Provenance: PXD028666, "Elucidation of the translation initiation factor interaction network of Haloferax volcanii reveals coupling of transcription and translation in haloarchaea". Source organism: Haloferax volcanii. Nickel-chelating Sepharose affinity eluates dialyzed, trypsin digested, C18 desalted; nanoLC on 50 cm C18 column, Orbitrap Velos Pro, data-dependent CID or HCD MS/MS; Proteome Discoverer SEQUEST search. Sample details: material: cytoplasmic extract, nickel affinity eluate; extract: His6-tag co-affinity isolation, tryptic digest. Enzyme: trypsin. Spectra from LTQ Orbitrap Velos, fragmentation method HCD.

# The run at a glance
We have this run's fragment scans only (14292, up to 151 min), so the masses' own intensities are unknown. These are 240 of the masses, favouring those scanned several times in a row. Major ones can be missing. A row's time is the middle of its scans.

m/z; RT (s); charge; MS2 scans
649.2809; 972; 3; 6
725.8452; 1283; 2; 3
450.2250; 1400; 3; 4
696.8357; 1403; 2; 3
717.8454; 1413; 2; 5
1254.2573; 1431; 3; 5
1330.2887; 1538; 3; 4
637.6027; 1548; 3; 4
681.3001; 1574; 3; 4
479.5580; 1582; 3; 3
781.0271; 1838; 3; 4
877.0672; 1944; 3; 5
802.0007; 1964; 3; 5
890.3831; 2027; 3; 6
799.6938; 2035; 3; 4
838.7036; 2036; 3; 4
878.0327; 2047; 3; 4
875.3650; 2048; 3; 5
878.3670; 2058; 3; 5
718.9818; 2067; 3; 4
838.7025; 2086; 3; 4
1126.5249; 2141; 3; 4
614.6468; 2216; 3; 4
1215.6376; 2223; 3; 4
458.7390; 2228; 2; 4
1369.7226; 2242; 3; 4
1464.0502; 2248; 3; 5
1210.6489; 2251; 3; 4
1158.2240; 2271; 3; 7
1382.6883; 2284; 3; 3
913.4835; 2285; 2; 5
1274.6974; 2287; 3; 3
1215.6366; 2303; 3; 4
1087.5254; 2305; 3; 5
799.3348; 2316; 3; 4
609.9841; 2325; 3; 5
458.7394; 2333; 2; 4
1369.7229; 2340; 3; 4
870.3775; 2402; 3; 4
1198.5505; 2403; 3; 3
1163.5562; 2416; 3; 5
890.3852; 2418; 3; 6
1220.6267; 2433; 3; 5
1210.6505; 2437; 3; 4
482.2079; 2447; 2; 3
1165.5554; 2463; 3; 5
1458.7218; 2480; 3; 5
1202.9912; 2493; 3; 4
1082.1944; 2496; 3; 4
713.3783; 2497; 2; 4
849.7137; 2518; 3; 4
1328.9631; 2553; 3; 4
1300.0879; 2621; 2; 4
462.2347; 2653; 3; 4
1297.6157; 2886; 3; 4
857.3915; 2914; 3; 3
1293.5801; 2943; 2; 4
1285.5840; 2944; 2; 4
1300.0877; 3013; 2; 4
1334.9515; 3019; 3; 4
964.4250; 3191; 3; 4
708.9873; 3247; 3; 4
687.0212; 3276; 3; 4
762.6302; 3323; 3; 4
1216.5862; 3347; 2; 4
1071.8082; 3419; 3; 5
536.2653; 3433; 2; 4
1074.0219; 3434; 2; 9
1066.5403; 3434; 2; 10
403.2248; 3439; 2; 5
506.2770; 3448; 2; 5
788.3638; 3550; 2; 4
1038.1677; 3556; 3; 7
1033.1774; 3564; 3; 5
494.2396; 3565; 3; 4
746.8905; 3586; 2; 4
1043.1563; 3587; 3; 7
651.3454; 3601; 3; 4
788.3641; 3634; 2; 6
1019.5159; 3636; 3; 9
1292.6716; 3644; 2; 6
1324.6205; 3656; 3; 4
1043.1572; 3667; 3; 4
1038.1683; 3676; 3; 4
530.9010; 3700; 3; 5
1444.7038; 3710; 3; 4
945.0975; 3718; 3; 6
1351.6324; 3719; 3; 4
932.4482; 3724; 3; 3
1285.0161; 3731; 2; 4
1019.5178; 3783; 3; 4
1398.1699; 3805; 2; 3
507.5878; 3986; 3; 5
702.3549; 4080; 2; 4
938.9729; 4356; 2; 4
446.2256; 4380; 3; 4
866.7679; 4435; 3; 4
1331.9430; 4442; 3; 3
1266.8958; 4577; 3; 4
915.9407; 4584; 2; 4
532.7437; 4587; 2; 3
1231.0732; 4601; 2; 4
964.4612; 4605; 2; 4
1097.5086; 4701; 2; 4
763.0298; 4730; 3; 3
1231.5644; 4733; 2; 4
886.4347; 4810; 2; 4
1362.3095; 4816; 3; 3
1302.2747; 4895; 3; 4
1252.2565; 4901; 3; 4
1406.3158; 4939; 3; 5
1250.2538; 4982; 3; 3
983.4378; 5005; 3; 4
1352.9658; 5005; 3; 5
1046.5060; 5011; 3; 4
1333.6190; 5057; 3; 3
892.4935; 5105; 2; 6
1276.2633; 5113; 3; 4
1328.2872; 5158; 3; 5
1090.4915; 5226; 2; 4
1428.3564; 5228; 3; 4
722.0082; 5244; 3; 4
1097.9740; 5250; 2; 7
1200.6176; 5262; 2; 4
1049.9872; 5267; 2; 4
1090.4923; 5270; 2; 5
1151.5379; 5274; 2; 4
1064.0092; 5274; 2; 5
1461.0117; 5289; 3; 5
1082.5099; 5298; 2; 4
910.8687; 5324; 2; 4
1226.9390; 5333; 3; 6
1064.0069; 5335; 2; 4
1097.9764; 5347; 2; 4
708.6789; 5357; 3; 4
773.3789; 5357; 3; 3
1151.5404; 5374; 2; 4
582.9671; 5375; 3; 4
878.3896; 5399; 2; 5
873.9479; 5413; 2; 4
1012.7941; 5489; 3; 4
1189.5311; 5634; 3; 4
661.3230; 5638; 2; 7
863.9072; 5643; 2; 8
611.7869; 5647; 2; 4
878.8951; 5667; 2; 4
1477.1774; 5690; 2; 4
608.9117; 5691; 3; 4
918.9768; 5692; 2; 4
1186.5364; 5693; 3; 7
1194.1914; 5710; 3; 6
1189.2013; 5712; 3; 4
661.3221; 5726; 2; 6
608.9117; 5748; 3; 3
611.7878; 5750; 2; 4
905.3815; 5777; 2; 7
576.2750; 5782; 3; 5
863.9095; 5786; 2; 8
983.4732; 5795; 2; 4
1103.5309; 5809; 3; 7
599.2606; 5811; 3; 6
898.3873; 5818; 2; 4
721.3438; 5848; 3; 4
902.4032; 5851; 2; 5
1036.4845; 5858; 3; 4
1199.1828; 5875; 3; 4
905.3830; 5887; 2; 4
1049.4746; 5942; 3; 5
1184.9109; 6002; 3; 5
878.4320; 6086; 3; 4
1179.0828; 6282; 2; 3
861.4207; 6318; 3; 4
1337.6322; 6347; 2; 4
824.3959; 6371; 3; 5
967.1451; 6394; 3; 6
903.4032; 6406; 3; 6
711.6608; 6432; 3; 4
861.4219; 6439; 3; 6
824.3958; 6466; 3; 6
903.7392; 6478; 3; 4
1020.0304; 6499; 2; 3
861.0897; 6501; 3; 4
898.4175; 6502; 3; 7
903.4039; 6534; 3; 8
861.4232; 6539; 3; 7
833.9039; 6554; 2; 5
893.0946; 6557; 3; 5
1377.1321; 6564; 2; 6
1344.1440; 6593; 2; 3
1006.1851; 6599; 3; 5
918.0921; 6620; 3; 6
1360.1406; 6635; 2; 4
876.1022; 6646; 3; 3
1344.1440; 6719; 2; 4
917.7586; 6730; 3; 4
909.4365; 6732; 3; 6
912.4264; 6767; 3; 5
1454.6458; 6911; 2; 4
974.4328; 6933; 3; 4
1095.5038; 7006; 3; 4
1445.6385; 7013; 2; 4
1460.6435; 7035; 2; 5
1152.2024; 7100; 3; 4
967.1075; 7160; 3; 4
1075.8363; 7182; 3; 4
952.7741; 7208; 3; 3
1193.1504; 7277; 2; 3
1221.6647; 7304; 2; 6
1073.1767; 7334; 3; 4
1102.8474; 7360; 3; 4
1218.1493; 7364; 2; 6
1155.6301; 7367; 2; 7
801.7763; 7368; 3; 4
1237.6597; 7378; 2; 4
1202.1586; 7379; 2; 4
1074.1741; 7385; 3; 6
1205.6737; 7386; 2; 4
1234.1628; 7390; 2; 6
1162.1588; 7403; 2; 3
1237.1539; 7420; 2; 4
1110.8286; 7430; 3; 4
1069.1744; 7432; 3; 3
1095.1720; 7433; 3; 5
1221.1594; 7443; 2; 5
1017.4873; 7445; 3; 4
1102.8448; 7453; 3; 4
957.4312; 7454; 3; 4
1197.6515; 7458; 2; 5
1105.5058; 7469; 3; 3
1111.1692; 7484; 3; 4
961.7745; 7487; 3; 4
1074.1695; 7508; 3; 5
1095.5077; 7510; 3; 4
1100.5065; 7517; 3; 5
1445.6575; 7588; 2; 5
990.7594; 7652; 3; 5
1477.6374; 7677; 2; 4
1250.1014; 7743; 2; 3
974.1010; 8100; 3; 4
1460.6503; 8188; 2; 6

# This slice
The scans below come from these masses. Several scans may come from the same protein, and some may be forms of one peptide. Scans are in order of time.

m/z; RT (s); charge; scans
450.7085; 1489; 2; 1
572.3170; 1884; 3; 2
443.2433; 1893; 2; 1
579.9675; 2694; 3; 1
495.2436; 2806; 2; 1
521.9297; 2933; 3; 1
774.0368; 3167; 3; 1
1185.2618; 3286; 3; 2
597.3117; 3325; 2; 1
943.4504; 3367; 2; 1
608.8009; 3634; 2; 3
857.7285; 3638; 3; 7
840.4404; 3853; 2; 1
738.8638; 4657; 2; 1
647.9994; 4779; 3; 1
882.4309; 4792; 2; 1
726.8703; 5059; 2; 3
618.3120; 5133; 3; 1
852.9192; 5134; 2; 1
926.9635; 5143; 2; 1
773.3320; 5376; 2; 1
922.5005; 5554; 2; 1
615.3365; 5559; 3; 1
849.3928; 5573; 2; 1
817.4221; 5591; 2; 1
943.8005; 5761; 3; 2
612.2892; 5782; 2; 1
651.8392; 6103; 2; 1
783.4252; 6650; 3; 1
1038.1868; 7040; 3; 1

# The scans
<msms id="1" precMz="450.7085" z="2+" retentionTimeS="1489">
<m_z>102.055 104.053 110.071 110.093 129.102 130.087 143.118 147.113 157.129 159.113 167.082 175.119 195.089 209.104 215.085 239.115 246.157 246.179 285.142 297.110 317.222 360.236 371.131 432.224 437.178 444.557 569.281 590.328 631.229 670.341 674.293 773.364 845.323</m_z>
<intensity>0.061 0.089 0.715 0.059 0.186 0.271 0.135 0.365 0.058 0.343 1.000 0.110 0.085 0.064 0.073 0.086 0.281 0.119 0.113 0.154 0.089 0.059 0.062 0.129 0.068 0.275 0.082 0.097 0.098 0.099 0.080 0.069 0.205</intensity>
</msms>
Assigned peaks: none
Suggested sequence: no confident match

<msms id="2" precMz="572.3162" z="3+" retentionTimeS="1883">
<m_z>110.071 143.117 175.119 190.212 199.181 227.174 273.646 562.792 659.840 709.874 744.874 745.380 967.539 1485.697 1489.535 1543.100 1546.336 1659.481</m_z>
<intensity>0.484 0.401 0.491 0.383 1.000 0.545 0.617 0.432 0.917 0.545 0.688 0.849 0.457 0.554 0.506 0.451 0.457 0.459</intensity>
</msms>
Assigned peaks: y1 +R = 175.119, y9++ = 562.792, y11++ +GH = 659.840, y13++ +AV = 744.874, b2 +II = 227.174, a2 = 199.181, imm(H) = 110.071, y13++ iso1 = 745.380
Suggested sequence: IIAVGHHEDRLEVAR, 90%
From: Zinc-dependent alcohol dehydrogenase family protein (JK351_03085, A0A8T5CX06)

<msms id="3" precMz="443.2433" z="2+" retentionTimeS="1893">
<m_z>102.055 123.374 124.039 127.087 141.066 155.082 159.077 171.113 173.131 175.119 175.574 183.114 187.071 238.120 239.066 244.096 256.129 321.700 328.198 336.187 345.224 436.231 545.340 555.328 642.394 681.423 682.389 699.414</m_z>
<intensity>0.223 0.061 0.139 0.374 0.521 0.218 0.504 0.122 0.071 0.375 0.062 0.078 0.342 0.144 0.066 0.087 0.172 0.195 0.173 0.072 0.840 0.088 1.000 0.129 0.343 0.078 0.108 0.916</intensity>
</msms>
Assigned peaks: y1 +R = 175.119, y3 +GL = 345.224, y5 +TV = 545.340, y6 +P = 642.394, y6++ = 321.700, y7 +G = 699.414, b2 +GE = 187.071, y3-NH3 = 328.198, y7-NH3 = 682.389, a2 = 159.077, internal GP-CO = 127.087, internal GP = 155.082, internal GL = 171.113, internal GPT-H2O = 238.120, internal GPT = 256.129, imm(E) = 102.055
Suggested sequence: GEGPTVGLR, 99%
From: Amidohydrolase (JK351_01440, A0A8T5BVU9)

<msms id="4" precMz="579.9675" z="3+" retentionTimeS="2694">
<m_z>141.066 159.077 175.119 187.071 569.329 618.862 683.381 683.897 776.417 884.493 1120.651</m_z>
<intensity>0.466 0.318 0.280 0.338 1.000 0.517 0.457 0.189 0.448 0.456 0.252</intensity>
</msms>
Assigned peaks: y1 +R = 175.119, y8 = 884.493, y10++ +PR = 569.329, y11++ +V = 618.862, y12++ +E = 683.381, y14++ +GE = 776.417, b2 +AD = 187.071, a2 = 159.077
Suggested sequence: ADGEEVPRPLQASNVR, 90%
From: Large ribosomal subunit protein uL24 (rpl24, A0A558GB52)

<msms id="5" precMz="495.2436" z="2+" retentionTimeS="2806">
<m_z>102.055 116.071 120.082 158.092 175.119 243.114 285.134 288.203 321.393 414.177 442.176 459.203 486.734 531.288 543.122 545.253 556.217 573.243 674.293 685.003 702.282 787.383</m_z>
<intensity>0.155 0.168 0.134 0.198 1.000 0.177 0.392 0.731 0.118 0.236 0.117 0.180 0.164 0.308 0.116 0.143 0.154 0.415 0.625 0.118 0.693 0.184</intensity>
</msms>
Assigned peaks: y1 +R = 175.119, y2 +L = 288.203, y4 +NE = 531.288, b4 = 459.203, b5 +N = 573.243, b6 +E = 702.282, y1-NH3 = 158.092, b5-NH3 = 556.217, a5 = 545.253, a6 = 674.293, precursor-NH3++ = 486.734, imm(E) = 102.055
Suggested sequence: SELENELR, 65%
From: A-type ATP synthase subunit I (FQA18_05205, A0A6C0UN68), if the peptide is right

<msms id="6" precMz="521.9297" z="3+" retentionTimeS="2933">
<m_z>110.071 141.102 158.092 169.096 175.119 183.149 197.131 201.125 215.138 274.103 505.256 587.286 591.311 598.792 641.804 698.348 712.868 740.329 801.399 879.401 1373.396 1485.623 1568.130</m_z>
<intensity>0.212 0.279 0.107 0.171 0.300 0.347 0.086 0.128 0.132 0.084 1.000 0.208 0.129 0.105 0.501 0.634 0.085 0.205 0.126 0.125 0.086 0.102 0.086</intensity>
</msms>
Assigned peaks: y1 +R = 175.119, y8++ = 505.256, y11++ +SAD = 641.804, y12++ +L = 698.348, b2 +AP = 169.096, y1-NH3 = 158.092, y7-NH3 = 879.401, a2 = 141.102, internal LS = 201.125, internal SAD = 274.103
Suggested sequence: APLSADLREEYGSR, 90%
From: Large ribosomal subunit protein uL24 (rpl24, A0A558GB52)

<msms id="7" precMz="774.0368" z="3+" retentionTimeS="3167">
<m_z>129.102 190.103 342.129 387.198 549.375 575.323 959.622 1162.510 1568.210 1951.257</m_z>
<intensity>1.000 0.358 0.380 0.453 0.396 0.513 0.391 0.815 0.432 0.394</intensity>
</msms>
Assigned peaks: y5 = 575.323, y10 = 1162.510, b3-H2O = 387.198, internal PDE = 342.129
Suggested sequence: KFENVPDEAKDDELDEAVTR, 60%
From: A-type ATP synthase subunit F (atpF, Q48331), if the peptide is right

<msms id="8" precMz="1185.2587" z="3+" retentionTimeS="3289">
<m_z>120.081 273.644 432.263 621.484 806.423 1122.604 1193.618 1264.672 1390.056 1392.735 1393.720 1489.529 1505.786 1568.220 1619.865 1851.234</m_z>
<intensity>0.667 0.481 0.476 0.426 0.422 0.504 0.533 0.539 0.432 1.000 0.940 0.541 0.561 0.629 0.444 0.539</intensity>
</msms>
Assigned peaks: y4 = 432.263, y10 = 1122.604, y11 +A = 1193.618, y12 +A = 1264.672, y14 +GA = 1392.735, y15 +L = 1505.786, y16 +N = 1619.865, imm(F) = 120.081
Suggested sequence: AEFTGAPAHAGAKPEEGKNANLGAAAATQNLYGISR, 60%
From: Amidohydrolase (JK351_01440, A0A8T5BVU9), if the peptide is right

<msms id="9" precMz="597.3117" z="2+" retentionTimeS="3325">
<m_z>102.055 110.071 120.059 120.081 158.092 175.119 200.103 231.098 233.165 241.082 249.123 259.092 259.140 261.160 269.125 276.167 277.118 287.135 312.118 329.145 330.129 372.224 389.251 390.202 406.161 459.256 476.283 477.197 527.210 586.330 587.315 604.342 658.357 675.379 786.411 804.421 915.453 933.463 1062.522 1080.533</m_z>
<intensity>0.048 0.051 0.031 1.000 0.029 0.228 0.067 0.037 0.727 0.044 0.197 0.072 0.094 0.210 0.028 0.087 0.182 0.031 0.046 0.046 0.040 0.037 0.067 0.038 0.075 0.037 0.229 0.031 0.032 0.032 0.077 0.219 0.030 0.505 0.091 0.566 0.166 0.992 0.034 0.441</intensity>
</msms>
Assigned peaks: y1 +R = 175.119, y2 +T = 276.167, y3 +L = 389.251, y4 +S = 476.283, y5 +Q = 604.342, y6 +A = 675.379, y7 +E = 804.421, y8 +E = 933.463, y9 +F = 1080.533, b2 +IF = 261.160, b3 +E = 390.202, y1-NH3 = 158.092, y2-NH3 = 259.140, y3-NH3 = 372.224, y4-NH3 = 459.256, y5-H2O = 586.330, y5-NH3 = 587.315, y6-NH3 = 658.357, y7-H2O = 786.411, y8-H2O = 915.453, y9-H2O = 1062.522, a2 = 233.165, internal AQ = 200.103, internal EE-CO = 231.098, internal EE-H2O = 241.082, internal FE-CO = 249.123, internal EE = 259.092, internal AQS-H2O = 269.125, internal FE = 277.118, internal AQS = 287.135, internal EEA-H2O = 312.118, internal EAQ = 329.145, internal EEA = 330.129, internal FEE = 406.161, internal FEEA = 477.197, imm(E) = 102.055, imm(F) = 120.081
Suggested sequence: IFEEAQSLTR, 99%
From: Uncharacterized protein (JK351_12400, A0A8T5CMQ5)

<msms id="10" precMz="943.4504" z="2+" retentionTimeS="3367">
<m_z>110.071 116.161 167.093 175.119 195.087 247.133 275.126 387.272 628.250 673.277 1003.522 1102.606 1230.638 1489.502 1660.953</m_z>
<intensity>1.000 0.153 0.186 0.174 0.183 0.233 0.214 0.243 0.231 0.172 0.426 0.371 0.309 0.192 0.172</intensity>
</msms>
Assigned peaks: y1 +R = 175.119, y3 +VL = 387.272, y8 = 1003.522, y9 +V = 1102.606, y10 +Q = 1230.638, internal GH-CO = 167.093, internal GH = 195.087, imm(H) = 110.071
Suggested sequence: MNESGHQVLMEQDVLR, 90%
From: YqcI/YcgG family protein (JK351_15555, A0A8T5CEM8)

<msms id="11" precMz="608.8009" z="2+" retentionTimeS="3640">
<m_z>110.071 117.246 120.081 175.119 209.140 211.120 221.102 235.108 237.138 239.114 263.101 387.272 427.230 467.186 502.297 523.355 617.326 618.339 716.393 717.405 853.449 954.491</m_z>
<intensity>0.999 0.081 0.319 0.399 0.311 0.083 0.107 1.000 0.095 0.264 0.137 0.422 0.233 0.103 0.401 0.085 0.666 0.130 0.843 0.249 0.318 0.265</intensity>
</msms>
Assigned peaks: y1 +R = 175.119, y3 +IV = 387.272, y4 +D = 502.297, y5 +D = 617.326, y6 +V = 716.393, y7 +H = 853.449, y7++ = 427.230, y8 +T = 954.491, b2 +DF = 263.101, a2 = 235.108, internal TH-CO = 211.120, internal TH-H2O = 221.102, internal TH = 239.114, internal HVDD = 467.186, imm(H) = 110.071, imm(F) = 120.081
Suggested sequence: DFTHVDDIVR, 99%
From: NAD-dependent epimerase/dehydratase family protein (JK351_11940, A0A8T5C4A5)

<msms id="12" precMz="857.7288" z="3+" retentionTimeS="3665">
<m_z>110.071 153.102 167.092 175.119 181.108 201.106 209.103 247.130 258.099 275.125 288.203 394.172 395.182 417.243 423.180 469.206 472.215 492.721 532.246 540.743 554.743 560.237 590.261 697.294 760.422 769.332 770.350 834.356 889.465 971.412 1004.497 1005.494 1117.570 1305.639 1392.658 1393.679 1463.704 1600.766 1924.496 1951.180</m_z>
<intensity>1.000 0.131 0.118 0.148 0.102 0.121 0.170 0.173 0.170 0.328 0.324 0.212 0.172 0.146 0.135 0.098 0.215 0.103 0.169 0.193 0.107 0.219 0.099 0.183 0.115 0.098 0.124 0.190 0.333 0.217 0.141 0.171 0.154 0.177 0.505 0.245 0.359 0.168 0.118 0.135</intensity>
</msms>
Assigned peaks: none
Suggested sequence: none found

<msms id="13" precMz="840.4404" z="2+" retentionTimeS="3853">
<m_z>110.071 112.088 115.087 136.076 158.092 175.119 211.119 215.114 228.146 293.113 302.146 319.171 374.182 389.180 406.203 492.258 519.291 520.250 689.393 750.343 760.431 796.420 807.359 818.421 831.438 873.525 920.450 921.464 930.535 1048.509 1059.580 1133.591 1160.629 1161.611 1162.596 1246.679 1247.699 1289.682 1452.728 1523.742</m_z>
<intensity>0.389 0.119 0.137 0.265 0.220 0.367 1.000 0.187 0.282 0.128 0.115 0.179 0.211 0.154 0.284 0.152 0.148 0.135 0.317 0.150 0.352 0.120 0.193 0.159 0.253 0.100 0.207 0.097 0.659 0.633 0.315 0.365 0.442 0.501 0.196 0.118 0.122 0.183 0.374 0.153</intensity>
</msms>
Assigned peaks: y1 +R = 175.119, y3 +SG = 319.171, y4 +S = 406.203, y5 +I = 519.291, y7 +GI = 689.393, y8 +A = 760.431, y9 +L = 873.525, y10 +G = 930.535, y11 +E = 1059.580, y12 +T = 1160.629, y13 +E = 1289.682, y14 +Y = 1452.728, b2 +AR = 228.146, b4 +YE = 520.250, b6 +TE = 750.343, b7 +G = 807.359, b8 +L = 920.450, b10 +AG = 1048.509, b11 +I = 1161.611, y1-NH3 = 158.092, y2-NH3 = 215.114, y3-NH3 = 302.146, y4-NH3 = 389.180, y15-NH3++ = 796.420, b2-NH3 = 211.119, b3-NH3 = 374.182, a4 = 492.258, a11 = 1133.591, precursor-H2O++ = 831.438, internal YE = 293.113, imm(R-NH3) = 112.088, imm(Y) = 136.076
Suggested sequence: ARYETEGLAGIISSGR, 99%
From: Thermosome subunit 3 (cct3, Q9HHA2)

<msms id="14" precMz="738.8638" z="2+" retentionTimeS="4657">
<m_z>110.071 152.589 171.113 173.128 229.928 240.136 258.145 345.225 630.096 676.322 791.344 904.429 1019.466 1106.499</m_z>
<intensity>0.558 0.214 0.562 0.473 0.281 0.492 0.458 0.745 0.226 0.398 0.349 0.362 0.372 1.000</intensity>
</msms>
Assigned peaks: y3 +LGR = 345.225, y6 +ESD = 676.322, y7 +D = 791.344, y8 +L = 904.429, y9 +D = 1019.466, y10 +S = 1106.499, b2 +LG = 171.113, b3 +S = 258.145, b3-H2O = 240.136
Suggested sequence: LGSLSDLDESDLGR, 99%
From: Thermosome subunit 3 (cct3, Q9HHA2)

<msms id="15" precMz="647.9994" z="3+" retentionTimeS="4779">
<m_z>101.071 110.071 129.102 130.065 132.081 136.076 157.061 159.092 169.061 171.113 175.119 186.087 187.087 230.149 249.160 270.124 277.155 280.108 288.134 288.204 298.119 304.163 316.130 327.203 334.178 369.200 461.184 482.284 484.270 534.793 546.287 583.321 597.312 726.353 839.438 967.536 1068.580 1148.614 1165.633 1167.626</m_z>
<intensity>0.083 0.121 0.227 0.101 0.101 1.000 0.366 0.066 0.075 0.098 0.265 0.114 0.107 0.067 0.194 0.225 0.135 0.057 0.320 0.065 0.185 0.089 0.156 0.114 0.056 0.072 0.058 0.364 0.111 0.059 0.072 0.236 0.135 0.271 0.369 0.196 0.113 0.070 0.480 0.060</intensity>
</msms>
Assigned peaks: y1 +R = 175.119, y3 +GH = 369.200, y4 +L = 482.284, y5 +D = 597.312, y6 +E = 726.353, y7 +L = 839.438, y8 +K = 967.536, y8++ = 484.270, y9 +T = 1068.580, y9++ = 534.793, y10 +P = 1165.633, y10++ = 583.321, b2 +EW = 316.130, y10-NH3 = 1148.614, b2-H2O = 298.119, b3-H2O = 461.184, a2 = 288.134, internal LG = 171.113, internal GQ = 186.087, internal TK = 230.149, internal YL-CO = 249.160, internal YL = 277.155, internal PTK = 327.203, internal YLG = 334.178, imm(Q) = 101.071, imm(H) = 110.071, imm(Y) = 136.076, imm(W) = 159.092
Suggested sequence: EWYLGQPTKLEDLGHR, 99%
From: HTR-like protein (FQA18_08190, A0A558GBG9)

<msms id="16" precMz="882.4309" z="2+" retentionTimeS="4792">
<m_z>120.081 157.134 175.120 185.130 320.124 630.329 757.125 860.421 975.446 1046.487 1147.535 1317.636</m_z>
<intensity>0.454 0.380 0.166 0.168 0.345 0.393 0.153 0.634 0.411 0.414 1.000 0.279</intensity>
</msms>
Assigned peaks: y1 +R = 175.120, y6 = 630.329, y8 +TE = 860.421, y9 +D = 975.446, y10 +A = 1046.487, y11 +T = 1147.535, y13 +GI = 1317.636, b2 +AL = 185.130, a2 = 157.134, internal FDG = 320.124, imm(F) = 120.081
Suggested sequence: ALFDGITADTEAGQQAR, 99%
From: YqcI/YcgG family protein (JK351_15555, A0A8T5CEM8)

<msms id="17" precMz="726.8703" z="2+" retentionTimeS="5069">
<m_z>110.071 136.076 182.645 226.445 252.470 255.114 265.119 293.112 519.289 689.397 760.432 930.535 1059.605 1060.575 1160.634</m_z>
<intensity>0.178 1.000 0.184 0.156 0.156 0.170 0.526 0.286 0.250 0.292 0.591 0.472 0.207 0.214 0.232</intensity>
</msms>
Relative to scan 13, this peptide measures about 227.14 Da lighter. The peaks in common include that scan's y5, y7, y8, y10 and y12. Shifted by that mass: scan 13's b4 to 293.112 (b2 here).
Assigned peaks: y5 = 519.289, y7 +GI = 689.397, y8 +A = 760.432, y10 +GL = 930.535, y12 +TE = 1160.634, b2 +YE = 293.112, a2 = 265.119, imm(Y) = 136.076
Suggested sequence: YETEGLAGIISSGR, 90%
From: Thermosome subunit 3 (cct3, Q9HHA2)

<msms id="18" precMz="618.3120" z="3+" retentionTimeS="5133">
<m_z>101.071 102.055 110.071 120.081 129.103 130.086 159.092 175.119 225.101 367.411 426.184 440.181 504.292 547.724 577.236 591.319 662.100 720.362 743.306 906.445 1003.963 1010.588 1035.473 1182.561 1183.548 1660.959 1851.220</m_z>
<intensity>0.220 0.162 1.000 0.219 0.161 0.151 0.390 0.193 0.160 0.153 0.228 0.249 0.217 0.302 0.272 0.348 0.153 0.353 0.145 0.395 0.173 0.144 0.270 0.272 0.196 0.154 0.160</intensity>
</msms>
Assigned peaks: y1 +R = 175.119, y5 = 504.292, y6 +S = 591.319, y7 +E = 720.362, y8 +W = 906.445, y9 +E = 1035.473, y10 +F = 1182.561, a2 = 101.071, imm(E) = 102.055, imm(F) = 120.081, imm(W) = 159.092
Suggested sequence: GATGGTLLFEWESGGSKR, 90%
From: HTR-like protein (FQA18_08190, A0A558GBG9)

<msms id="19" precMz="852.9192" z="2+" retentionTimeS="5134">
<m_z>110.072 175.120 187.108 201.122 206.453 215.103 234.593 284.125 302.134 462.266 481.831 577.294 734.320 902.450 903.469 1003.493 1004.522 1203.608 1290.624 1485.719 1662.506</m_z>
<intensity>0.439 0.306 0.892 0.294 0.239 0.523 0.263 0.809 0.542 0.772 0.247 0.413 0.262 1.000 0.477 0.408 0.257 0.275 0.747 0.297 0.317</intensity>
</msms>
Assigned peaks: y1 +R = 175.120, y4 +VST = 462.266, y5 +D = 577.294, y8 +PLD = 902.450, y9 +T = 1003.493, y11 +AE = 1203.608, y12 +S = 1290.624, b2 +DV = 215.103, b3 +S = 302.134, b3-H2O = 284.125, a2 = 187.108, internal SL = 201.122
Suggested sequence: DVSLSAETPLDDVSTR, 99%
From: Tyrosine-type recombinase/integrase (FQA18_14100, A0A558G8F3)

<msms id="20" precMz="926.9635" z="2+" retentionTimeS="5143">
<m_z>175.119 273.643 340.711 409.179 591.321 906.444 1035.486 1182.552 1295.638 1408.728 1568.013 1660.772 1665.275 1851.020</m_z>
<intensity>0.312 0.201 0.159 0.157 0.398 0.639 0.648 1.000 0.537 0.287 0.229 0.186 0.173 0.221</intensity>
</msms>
The same neutral mass as scan 18, in a different charge state and at about the same time. Recurring here: scan 18's y1, y6, y8, y9 and y10.
Assigned peaks: y1 +R = 175.119, y6 = 591.321, y8 +WE = 906.444, y9 +E = 1035.486, y10 +F = 1182.552, y11 +L = 1295.638, y12 +L = 1408.728
Suggested sequence: GATGGTLLFEWESGGSKR, 90%
From: HTR-like protein (FQA18_08190, A0A558GBG9)

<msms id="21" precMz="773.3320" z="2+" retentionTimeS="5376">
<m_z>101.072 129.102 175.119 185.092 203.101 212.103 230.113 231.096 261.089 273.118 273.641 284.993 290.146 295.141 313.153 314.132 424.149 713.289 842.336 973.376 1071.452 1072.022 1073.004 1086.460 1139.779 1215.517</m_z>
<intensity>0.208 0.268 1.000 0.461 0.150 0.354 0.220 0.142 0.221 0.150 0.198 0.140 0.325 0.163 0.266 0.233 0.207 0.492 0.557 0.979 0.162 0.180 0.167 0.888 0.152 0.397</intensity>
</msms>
Assigned peaks: y1 +R = 175.119, y2 +D = 290.146, y5 +YME = 713.289, y6 +E = 842.336, y7 +M = 973.376, y8 +L = 1086.460, b3 +GAT = 230.113, y2-NH3 = 273.118, b3-H2O = 212.103, b4-H2O = 313.153, a2 = 101.072, internal TT-H2O = 185.092, internal TT = 203.101, internal TE = 231.096, internal ME = 261.089
Suggested sequence: GATTELMEYMEDR, 99%
From: Amidohydrolase (JK351_01440, A0A8T5BVU9)

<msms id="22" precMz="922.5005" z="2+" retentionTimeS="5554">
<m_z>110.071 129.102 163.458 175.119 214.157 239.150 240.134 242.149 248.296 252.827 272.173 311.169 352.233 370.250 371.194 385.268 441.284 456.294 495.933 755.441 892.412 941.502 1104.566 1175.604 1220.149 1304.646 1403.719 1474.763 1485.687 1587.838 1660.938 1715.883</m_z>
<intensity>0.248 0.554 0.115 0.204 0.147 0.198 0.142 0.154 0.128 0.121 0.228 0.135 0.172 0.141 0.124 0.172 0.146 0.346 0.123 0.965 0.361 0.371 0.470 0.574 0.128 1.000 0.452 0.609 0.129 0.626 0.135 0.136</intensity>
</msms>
Assigned peaks: y1 +R = 175.119, y2 +P = 272.173, y4 +AL = 456.294, y7 +AVE = 755.441, y9 +AD = 941.502, y10 +Y = 1104.566, y11 +A = 1175.604, y12 +E = 1304.646, y13 +V = 1403.719, y14 +A = 1474.763, y15 +L = 1587.838, y16 +Q = 1715.883, b3 +KQL = 370.250, b4 +A = 441.284, b2-H2O = 239.150, b2-NH3 = 240.134, b3-H2O = 352.233, internal QL-CO = 214.157, internal QL = 242.149, internal AVEA = 371.194
Suggested sequence: KQLAVEAYADAVEALPR, 99%
From: Thermosome subunit 3 (cct3, Q9HHA2)

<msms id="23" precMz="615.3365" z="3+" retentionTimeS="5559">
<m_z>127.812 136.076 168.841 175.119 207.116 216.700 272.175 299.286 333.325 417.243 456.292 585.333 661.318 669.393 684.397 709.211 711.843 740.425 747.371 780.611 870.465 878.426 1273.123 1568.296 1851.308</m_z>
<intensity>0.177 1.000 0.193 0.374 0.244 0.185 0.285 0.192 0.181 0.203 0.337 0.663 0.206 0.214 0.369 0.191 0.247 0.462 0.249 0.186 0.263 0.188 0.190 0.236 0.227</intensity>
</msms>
The same neutral mass as scan 22, in a different charge state and at about the same time. The peaks in common include scan 22's y1, y2 and y4.
Assigned peaks: y1 +R = 175.119, y2 +P = 272.175, y4 +AL = 456.292, y5 +E = 585.333, y6 +V = 684.397, y8 +DA = 870.465, b6 = 669.393, b7 +A = 740.425, imm(Y) = 136.076
Suggested sequence: KQLAVEAYADAVEALPR, 99%
From: Thermosome subunit 3 (cct3, Q9HHA2)

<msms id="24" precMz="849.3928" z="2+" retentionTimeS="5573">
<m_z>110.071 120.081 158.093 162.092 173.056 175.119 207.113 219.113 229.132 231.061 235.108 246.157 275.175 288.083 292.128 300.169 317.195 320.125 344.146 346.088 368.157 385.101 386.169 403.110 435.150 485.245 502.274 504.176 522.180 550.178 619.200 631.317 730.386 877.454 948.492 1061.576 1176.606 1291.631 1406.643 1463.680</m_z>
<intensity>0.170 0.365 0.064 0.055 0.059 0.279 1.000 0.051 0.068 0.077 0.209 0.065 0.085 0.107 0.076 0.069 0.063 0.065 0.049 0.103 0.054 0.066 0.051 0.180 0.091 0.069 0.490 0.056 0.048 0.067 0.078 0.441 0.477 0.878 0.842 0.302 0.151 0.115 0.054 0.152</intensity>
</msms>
Assigned peaks: y1 +R = 175.119, y2 +A = 246.157, y3 +A = 317.195, y6 +GGA = 502.274, y7 +E = 631.317, y8 +V = 730.386, y9 +F = 877.454, y10 +A = 948.492, y11 +L = 1061.576, y12 +D = 1176.606, y13 +D = 1291.631, y15 +GD = 1463.680, b2 +SF = 235.108, b3 +G = 292.128, b5 +DD = 522.180, y1-NH3 = 158.093, y2-NH3 = 229.132, y3-NH3 = 300.169, y6-NH3 = 485.245, b5-H2O = 504.176, b6-H2O = 619.200, a2 = 207.113, internal GD = 173.056, internal AF = 219.113, internal DD = 231.061, internal GDD = 288.083, internal FGD = 320.125, internal DDL = 344.146, internal DDD = 346.088, internal GDDD = 403.110, internal FGDD = 435.150, imm(F) = 120.081
Suggested sequence: SFGDDDLAFVEGGAAAR, 99%
From: Thermosome subunit 3 (cct3, Q9HHA2)

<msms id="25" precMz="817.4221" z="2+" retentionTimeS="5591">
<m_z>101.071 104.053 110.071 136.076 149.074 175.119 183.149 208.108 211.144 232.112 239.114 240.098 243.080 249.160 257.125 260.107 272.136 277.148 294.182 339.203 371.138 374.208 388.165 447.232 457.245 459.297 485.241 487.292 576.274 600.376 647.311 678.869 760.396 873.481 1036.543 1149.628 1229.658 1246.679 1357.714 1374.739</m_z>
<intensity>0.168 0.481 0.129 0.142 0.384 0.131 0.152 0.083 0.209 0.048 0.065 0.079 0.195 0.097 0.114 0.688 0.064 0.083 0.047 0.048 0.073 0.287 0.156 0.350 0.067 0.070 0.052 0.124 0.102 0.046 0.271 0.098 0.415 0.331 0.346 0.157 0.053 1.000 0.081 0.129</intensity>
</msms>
Assigned peaks: y1 +R = 175.119, y4 +GTN = 447.232, y5 +E = 576.274, y6 +A = 647.311, y7 +L = 760.396, y8 +I = 873.481, y9 +Y = 1036.543, y10 +L = 1149.628, y11 +P = 1246.679, y12 +Q = 1374.739, b2 +MQ = 260.107, b3 +Q = 388.165, y2-NH3 = 272.136, y11-NH3 = 1229.658, y12-NH3 = 1357.714, y12-H2O++ = 678.869, b2-NH3 = 243.080, b3-NH3 = 371.138, a2 = 232.112, internal PL-CO = 183.149, internal PL = 211.144, internal QQ = 257.125, internal QPL = 339.203, internal PLY = 374.208, internal PLYI = 487.292, internal PLYIL = 600.376, imm(Q) = 101.071, imm(M) = 104.053, imm(Y) = 136.076
Suggested sequence: MQQPLYILAEGTNR, 99%
From: Thermosome subunit 3 (cct3, Q9HHA2)

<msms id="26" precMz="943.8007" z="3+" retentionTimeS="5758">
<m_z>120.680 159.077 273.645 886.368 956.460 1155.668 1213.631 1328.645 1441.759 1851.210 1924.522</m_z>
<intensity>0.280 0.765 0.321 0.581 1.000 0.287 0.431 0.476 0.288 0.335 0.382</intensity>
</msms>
Assigned peaks: y8 = 956.460, y11 +DKE = 1328.645, y22++ = 1213.631, b2 +TG = 159.077
Suggested sequence: TGASSSATELVEGVVLDKEPVNENMPR, 60%
From: Thermosome subunit 3 (cct3, Q9HHA2), if the peptide is right

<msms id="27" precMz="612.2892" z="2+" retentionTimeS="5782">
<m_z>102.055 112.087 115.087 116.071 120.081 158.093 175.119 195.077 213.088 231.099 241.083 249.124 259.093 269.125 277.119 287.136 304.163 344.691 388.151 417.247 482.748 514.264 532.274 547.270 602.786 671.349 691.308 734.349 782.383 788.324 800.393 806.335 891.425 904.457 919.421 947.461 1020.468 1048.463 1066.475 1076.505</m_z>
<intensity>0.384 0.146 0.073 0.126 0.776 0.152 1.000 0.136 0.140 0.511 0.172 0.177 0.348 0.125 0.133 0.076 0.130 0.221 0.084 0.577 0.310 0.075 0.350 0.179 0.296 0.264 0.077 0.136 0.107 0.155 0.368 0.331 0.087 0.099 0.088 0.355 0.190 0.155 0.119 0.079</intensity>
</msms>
Assigned peaks: y1 +R = 175.119, y2 +E = 304.163, y3 +L = 417.247, b6 = 806.335, b7 +L = 919.421, b8 +E = 1048.463, y1-NH3 = 158.093, y2-NH3 = 287.136, b6-H2O = 788.324, a7 = 891.425, a8 = 1020.468, precursor-H2O++ = 602.786, internal EE-CO = 231.099, internal EE-H2O = 241.083, internal EE = 259.093, imm(E) = 102.055, imm(R-NH3) = 112.087, imm(F) = 120.081
Suggested sequence: FDEREELER as its M+1 isotope, 45%
From: Smc-like protein Sph3 (sph3, D4GVA8), if the peptide is right

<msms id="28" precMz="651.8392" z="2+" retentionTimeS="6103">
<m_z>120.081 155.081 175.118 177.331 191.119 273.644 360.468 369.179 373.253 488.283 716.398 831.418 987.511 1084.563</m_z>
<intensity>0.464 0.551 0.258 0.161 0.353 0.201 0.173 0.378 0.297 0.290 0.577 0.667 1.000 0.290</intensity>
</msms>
Assigned peaks: y1 +R = 175.118, y3 +VV = 373.253, y4 +D = 488.283, y6 +LD = 716.398, y7 +D = 831.418, y9 +GV = 987.511, y10 +P = 1084.563, a2 = 191.119, internal PG = 155.081, internal PGVD = 369.179, imm(F) = 120.081
Suggested sequence: AFPGVDLDDVVR, 99%
From: S1 RNA-binding domain-containing protein (JK352_11595, A0A8T5CZ79)

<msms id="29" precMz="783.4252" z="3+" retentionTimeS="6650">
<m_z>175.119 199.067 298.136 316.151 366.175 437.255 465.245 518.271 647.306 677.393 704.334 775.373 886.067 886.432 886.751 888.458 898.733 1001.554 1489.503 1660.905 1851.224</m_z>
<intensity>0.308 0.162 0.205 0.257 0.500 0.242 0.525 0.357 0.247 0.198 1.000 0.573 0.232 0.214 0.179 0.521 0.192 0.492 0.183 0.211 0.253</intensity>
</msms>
Assigned peaks: y1 +R = 175.119, y6 = 518.271, y7 +E = 647.306, y8 +G = 704.334, y9 +A = 775.373, y10 +L = 888.458, y11 +L = 1001.554, b3 +LDS = 316.151, b3-H2O = 298.136, internal PPGNV = 465.245
Suggested sequence: LDSIIGGGAPPGNVVLLAGESGAGAR, 90%
From: HTR-like protein (FQA18_08190, A0A558GBG9)

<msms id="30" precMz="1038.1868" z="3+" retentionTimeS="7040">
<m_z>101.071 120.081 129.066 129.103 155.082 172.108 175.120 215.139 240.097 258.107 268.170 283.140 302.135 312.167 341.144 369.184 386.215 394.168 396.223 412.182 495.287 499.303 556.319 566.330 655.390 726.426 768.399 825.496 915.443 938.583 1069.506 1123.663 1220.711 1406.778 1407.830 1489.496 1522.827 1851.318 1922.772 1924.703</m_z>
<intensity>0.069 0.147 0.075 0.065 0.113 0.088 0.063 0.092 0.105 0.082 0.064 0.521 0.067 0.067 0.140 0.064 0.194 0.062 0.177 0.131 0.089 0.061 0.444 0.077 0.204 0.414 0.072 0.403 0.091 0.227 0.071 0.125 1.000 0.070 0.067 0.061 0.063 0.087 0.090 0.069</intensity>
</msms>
Assigned peaks: y1 +R = 175.120, y4 +GPG = 386.215, y5 +L = 499.303, y6 +G = 556.319, y7 +V = 655.390, y8 +A = 726.426, y9 +V = 825.496, y10 +L = 938.583, y12 +GQ = 1123.663, y13 +P = 1220.711, y15 +GE = 1406.778, b2 +EQ = 258.107, b8 = 915.443, y3-NH3 = 312.167, y4-NH3 = 369.184, b2-H2O = 240.097, b3-H2O = 341.144, b4-H2O = 412.182, b7-H2O = 768.399, b10-H2O = 1069.506, internal PG = 155.082, internal TI = 215.139, internal PGQ = 283.140, internal TAE = 302.135, internal PGQL = 396.223, internal PGQLVA = 566.330, imm(Q) = 101.071, imm(F) = 120.081
Suggested sequence: EQTAEKVEATIEDFDGEPGQLVAVGLGPGR, 90%
From: Precorrin-3B C(17)-methyltransferase (cobJ, A0A8T5BZC9)

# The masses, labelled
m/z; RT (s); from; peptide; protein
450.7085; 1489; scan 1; unlabelled; -
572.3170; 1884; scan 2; IIAVGHHEDRLEVAR; Zinc-dependent alcohol dehydrogenase family protein (A0A8T5CX06)
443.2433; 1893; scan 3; GEGPTVGLR; Amidohydrolase (A0A8T5BVU9)
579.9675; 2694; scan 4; ADGEEVPRPLQASNVR; rpl24
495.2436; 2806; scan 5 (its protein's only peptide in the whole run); SELENELR (uncertain); A-type ATP synthase subunit I (A0A6C0UN68), if the peptide is right (rests on one peptide)
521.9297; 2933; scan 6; APLSADLREEYGSR; rpl24
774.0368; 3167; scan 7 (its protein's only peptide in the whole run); KFENVPDEAKDDELDEAVTR (uncertain); atpF, if the peptide is right (rests on one peptide)
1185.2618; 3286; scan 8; AEFTGAPAHAGAKPEEGKNANLGAAAATQNLYGISR (uncertain); Amidohydrolase (A0A8T5BVU9), if the peptide is right
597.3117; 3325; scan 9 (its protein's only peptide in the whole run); IFEEAQSLTR; Uncharacterized protein (A0A8T5CMQ5) (rests on one peptide)
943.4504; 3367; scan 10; MNESGHQVLMEQDVLR; YqcI/YcgG family protein (A0A8T5CEM8)
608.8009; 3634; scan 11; DFTHVDDIVR; NAD-dependent epimerase/dehydratase family protein (A0A8T5C4A5)
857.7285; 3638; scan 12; unlabelled; -
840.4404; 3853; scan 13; ARYETEGLAGIISSGR; cct3
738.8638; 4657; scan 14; LGSLSDLDESDLGR; cct3
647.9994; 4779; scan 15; EWYLGQPTKLEDLGHR; HTR-like protein (A0A558GBG9)
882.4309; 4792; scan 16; ALFDGITADTEAGQQAR; YqcI/YcgG family protein (A0A8T5CEM8)
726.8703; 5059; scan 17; YETEGLAGIISSGR; cct3
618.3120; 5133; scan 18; GATGGTLLFEWESGGSKR; HTR-like protein (A0A558GBG9)
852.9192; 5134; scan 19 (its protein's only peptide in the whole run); DVSLSAETPLDDVSTR; Tyrosine-type recombinase/integrase (A0A558G8F3) (rests on one peptide)
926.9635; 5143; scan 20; GATGGTLLFEWESGGSKR; HTR-like protein (A0A558GBG9)
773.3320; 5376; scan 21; GATTELMEYMEDR; Amidohydrolase (A0A8T5BVU9)
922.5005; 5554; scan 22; KQLAVEAYADAVEALPR; cct3
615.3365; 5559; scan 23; KQLAVEAYADAVEALPR; cct3
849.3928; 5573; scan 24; SFGDDDLAFVEGGAAAR; cct3
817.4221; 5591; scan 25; MQQPLYILAEGTNR; cct3
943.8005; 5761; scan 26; TGASSSATELVEGVVLDKEPVNENMPR (uncertain); cct3, if the peptide is right
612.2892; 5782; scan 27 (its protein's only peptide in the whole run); FDEREELER as its M+1 isotope (only a guess); sph3, if the peptide is right (rests on one peptide)
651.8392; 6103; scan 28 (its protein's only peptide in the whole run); AFPGVDLDDVVR; S1 RNA-binding domain-containing protein (A0A8T5CZ79) (rests on one peptide)
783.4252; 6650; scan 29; LDSIIGGGAPPGNVVLLAGESGAGAR; HTR-like protein (A0A558GBG9)
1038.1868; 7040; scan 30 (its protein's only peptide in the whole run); EQTAEKVEATIEDFDGEPGQLVAVGLGPGR; cobJ (rests on one peptide)

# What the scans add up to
- Scans 3 and 21: 2 peptides of Amidohydrolase (JK351_01440, A0A8T5BVU9). These scans cover residues 101-109 and 295-307 of its 427 residues. Scan 8 may belong here too.
- Scans 4 and 6: 2 peptides of Large ribosomal subunit protein uL24 (rpl24, A0A558GB52). These scans cover residues 26-39 and 83-98 of its 118 residues.
- Scans 10 and 16: 2 peptides of YqcI/YcgG family protein (JK351_15555, A0A8T5CEM8). These scans cover residues 1-16 and 185-201 of its 265 residues.
- Scans 13, 14, 17, 22, 23, 24 and 25: 6 peptides of Thermosome subunit 3 (cct3, Q9HHA2). These scans cover residues 5-18, 331-344, 352-368, 431-447 and 466-481 of its 524 residues. Scan 26 may belong here too.
- Scans 15, 18, 20 and 29: 3 peptides of HTR-like protein (FQA18_08190, A0A558GBG9). These scans cover residues 11-36, 123-138 and 219-236 of its 278 residues.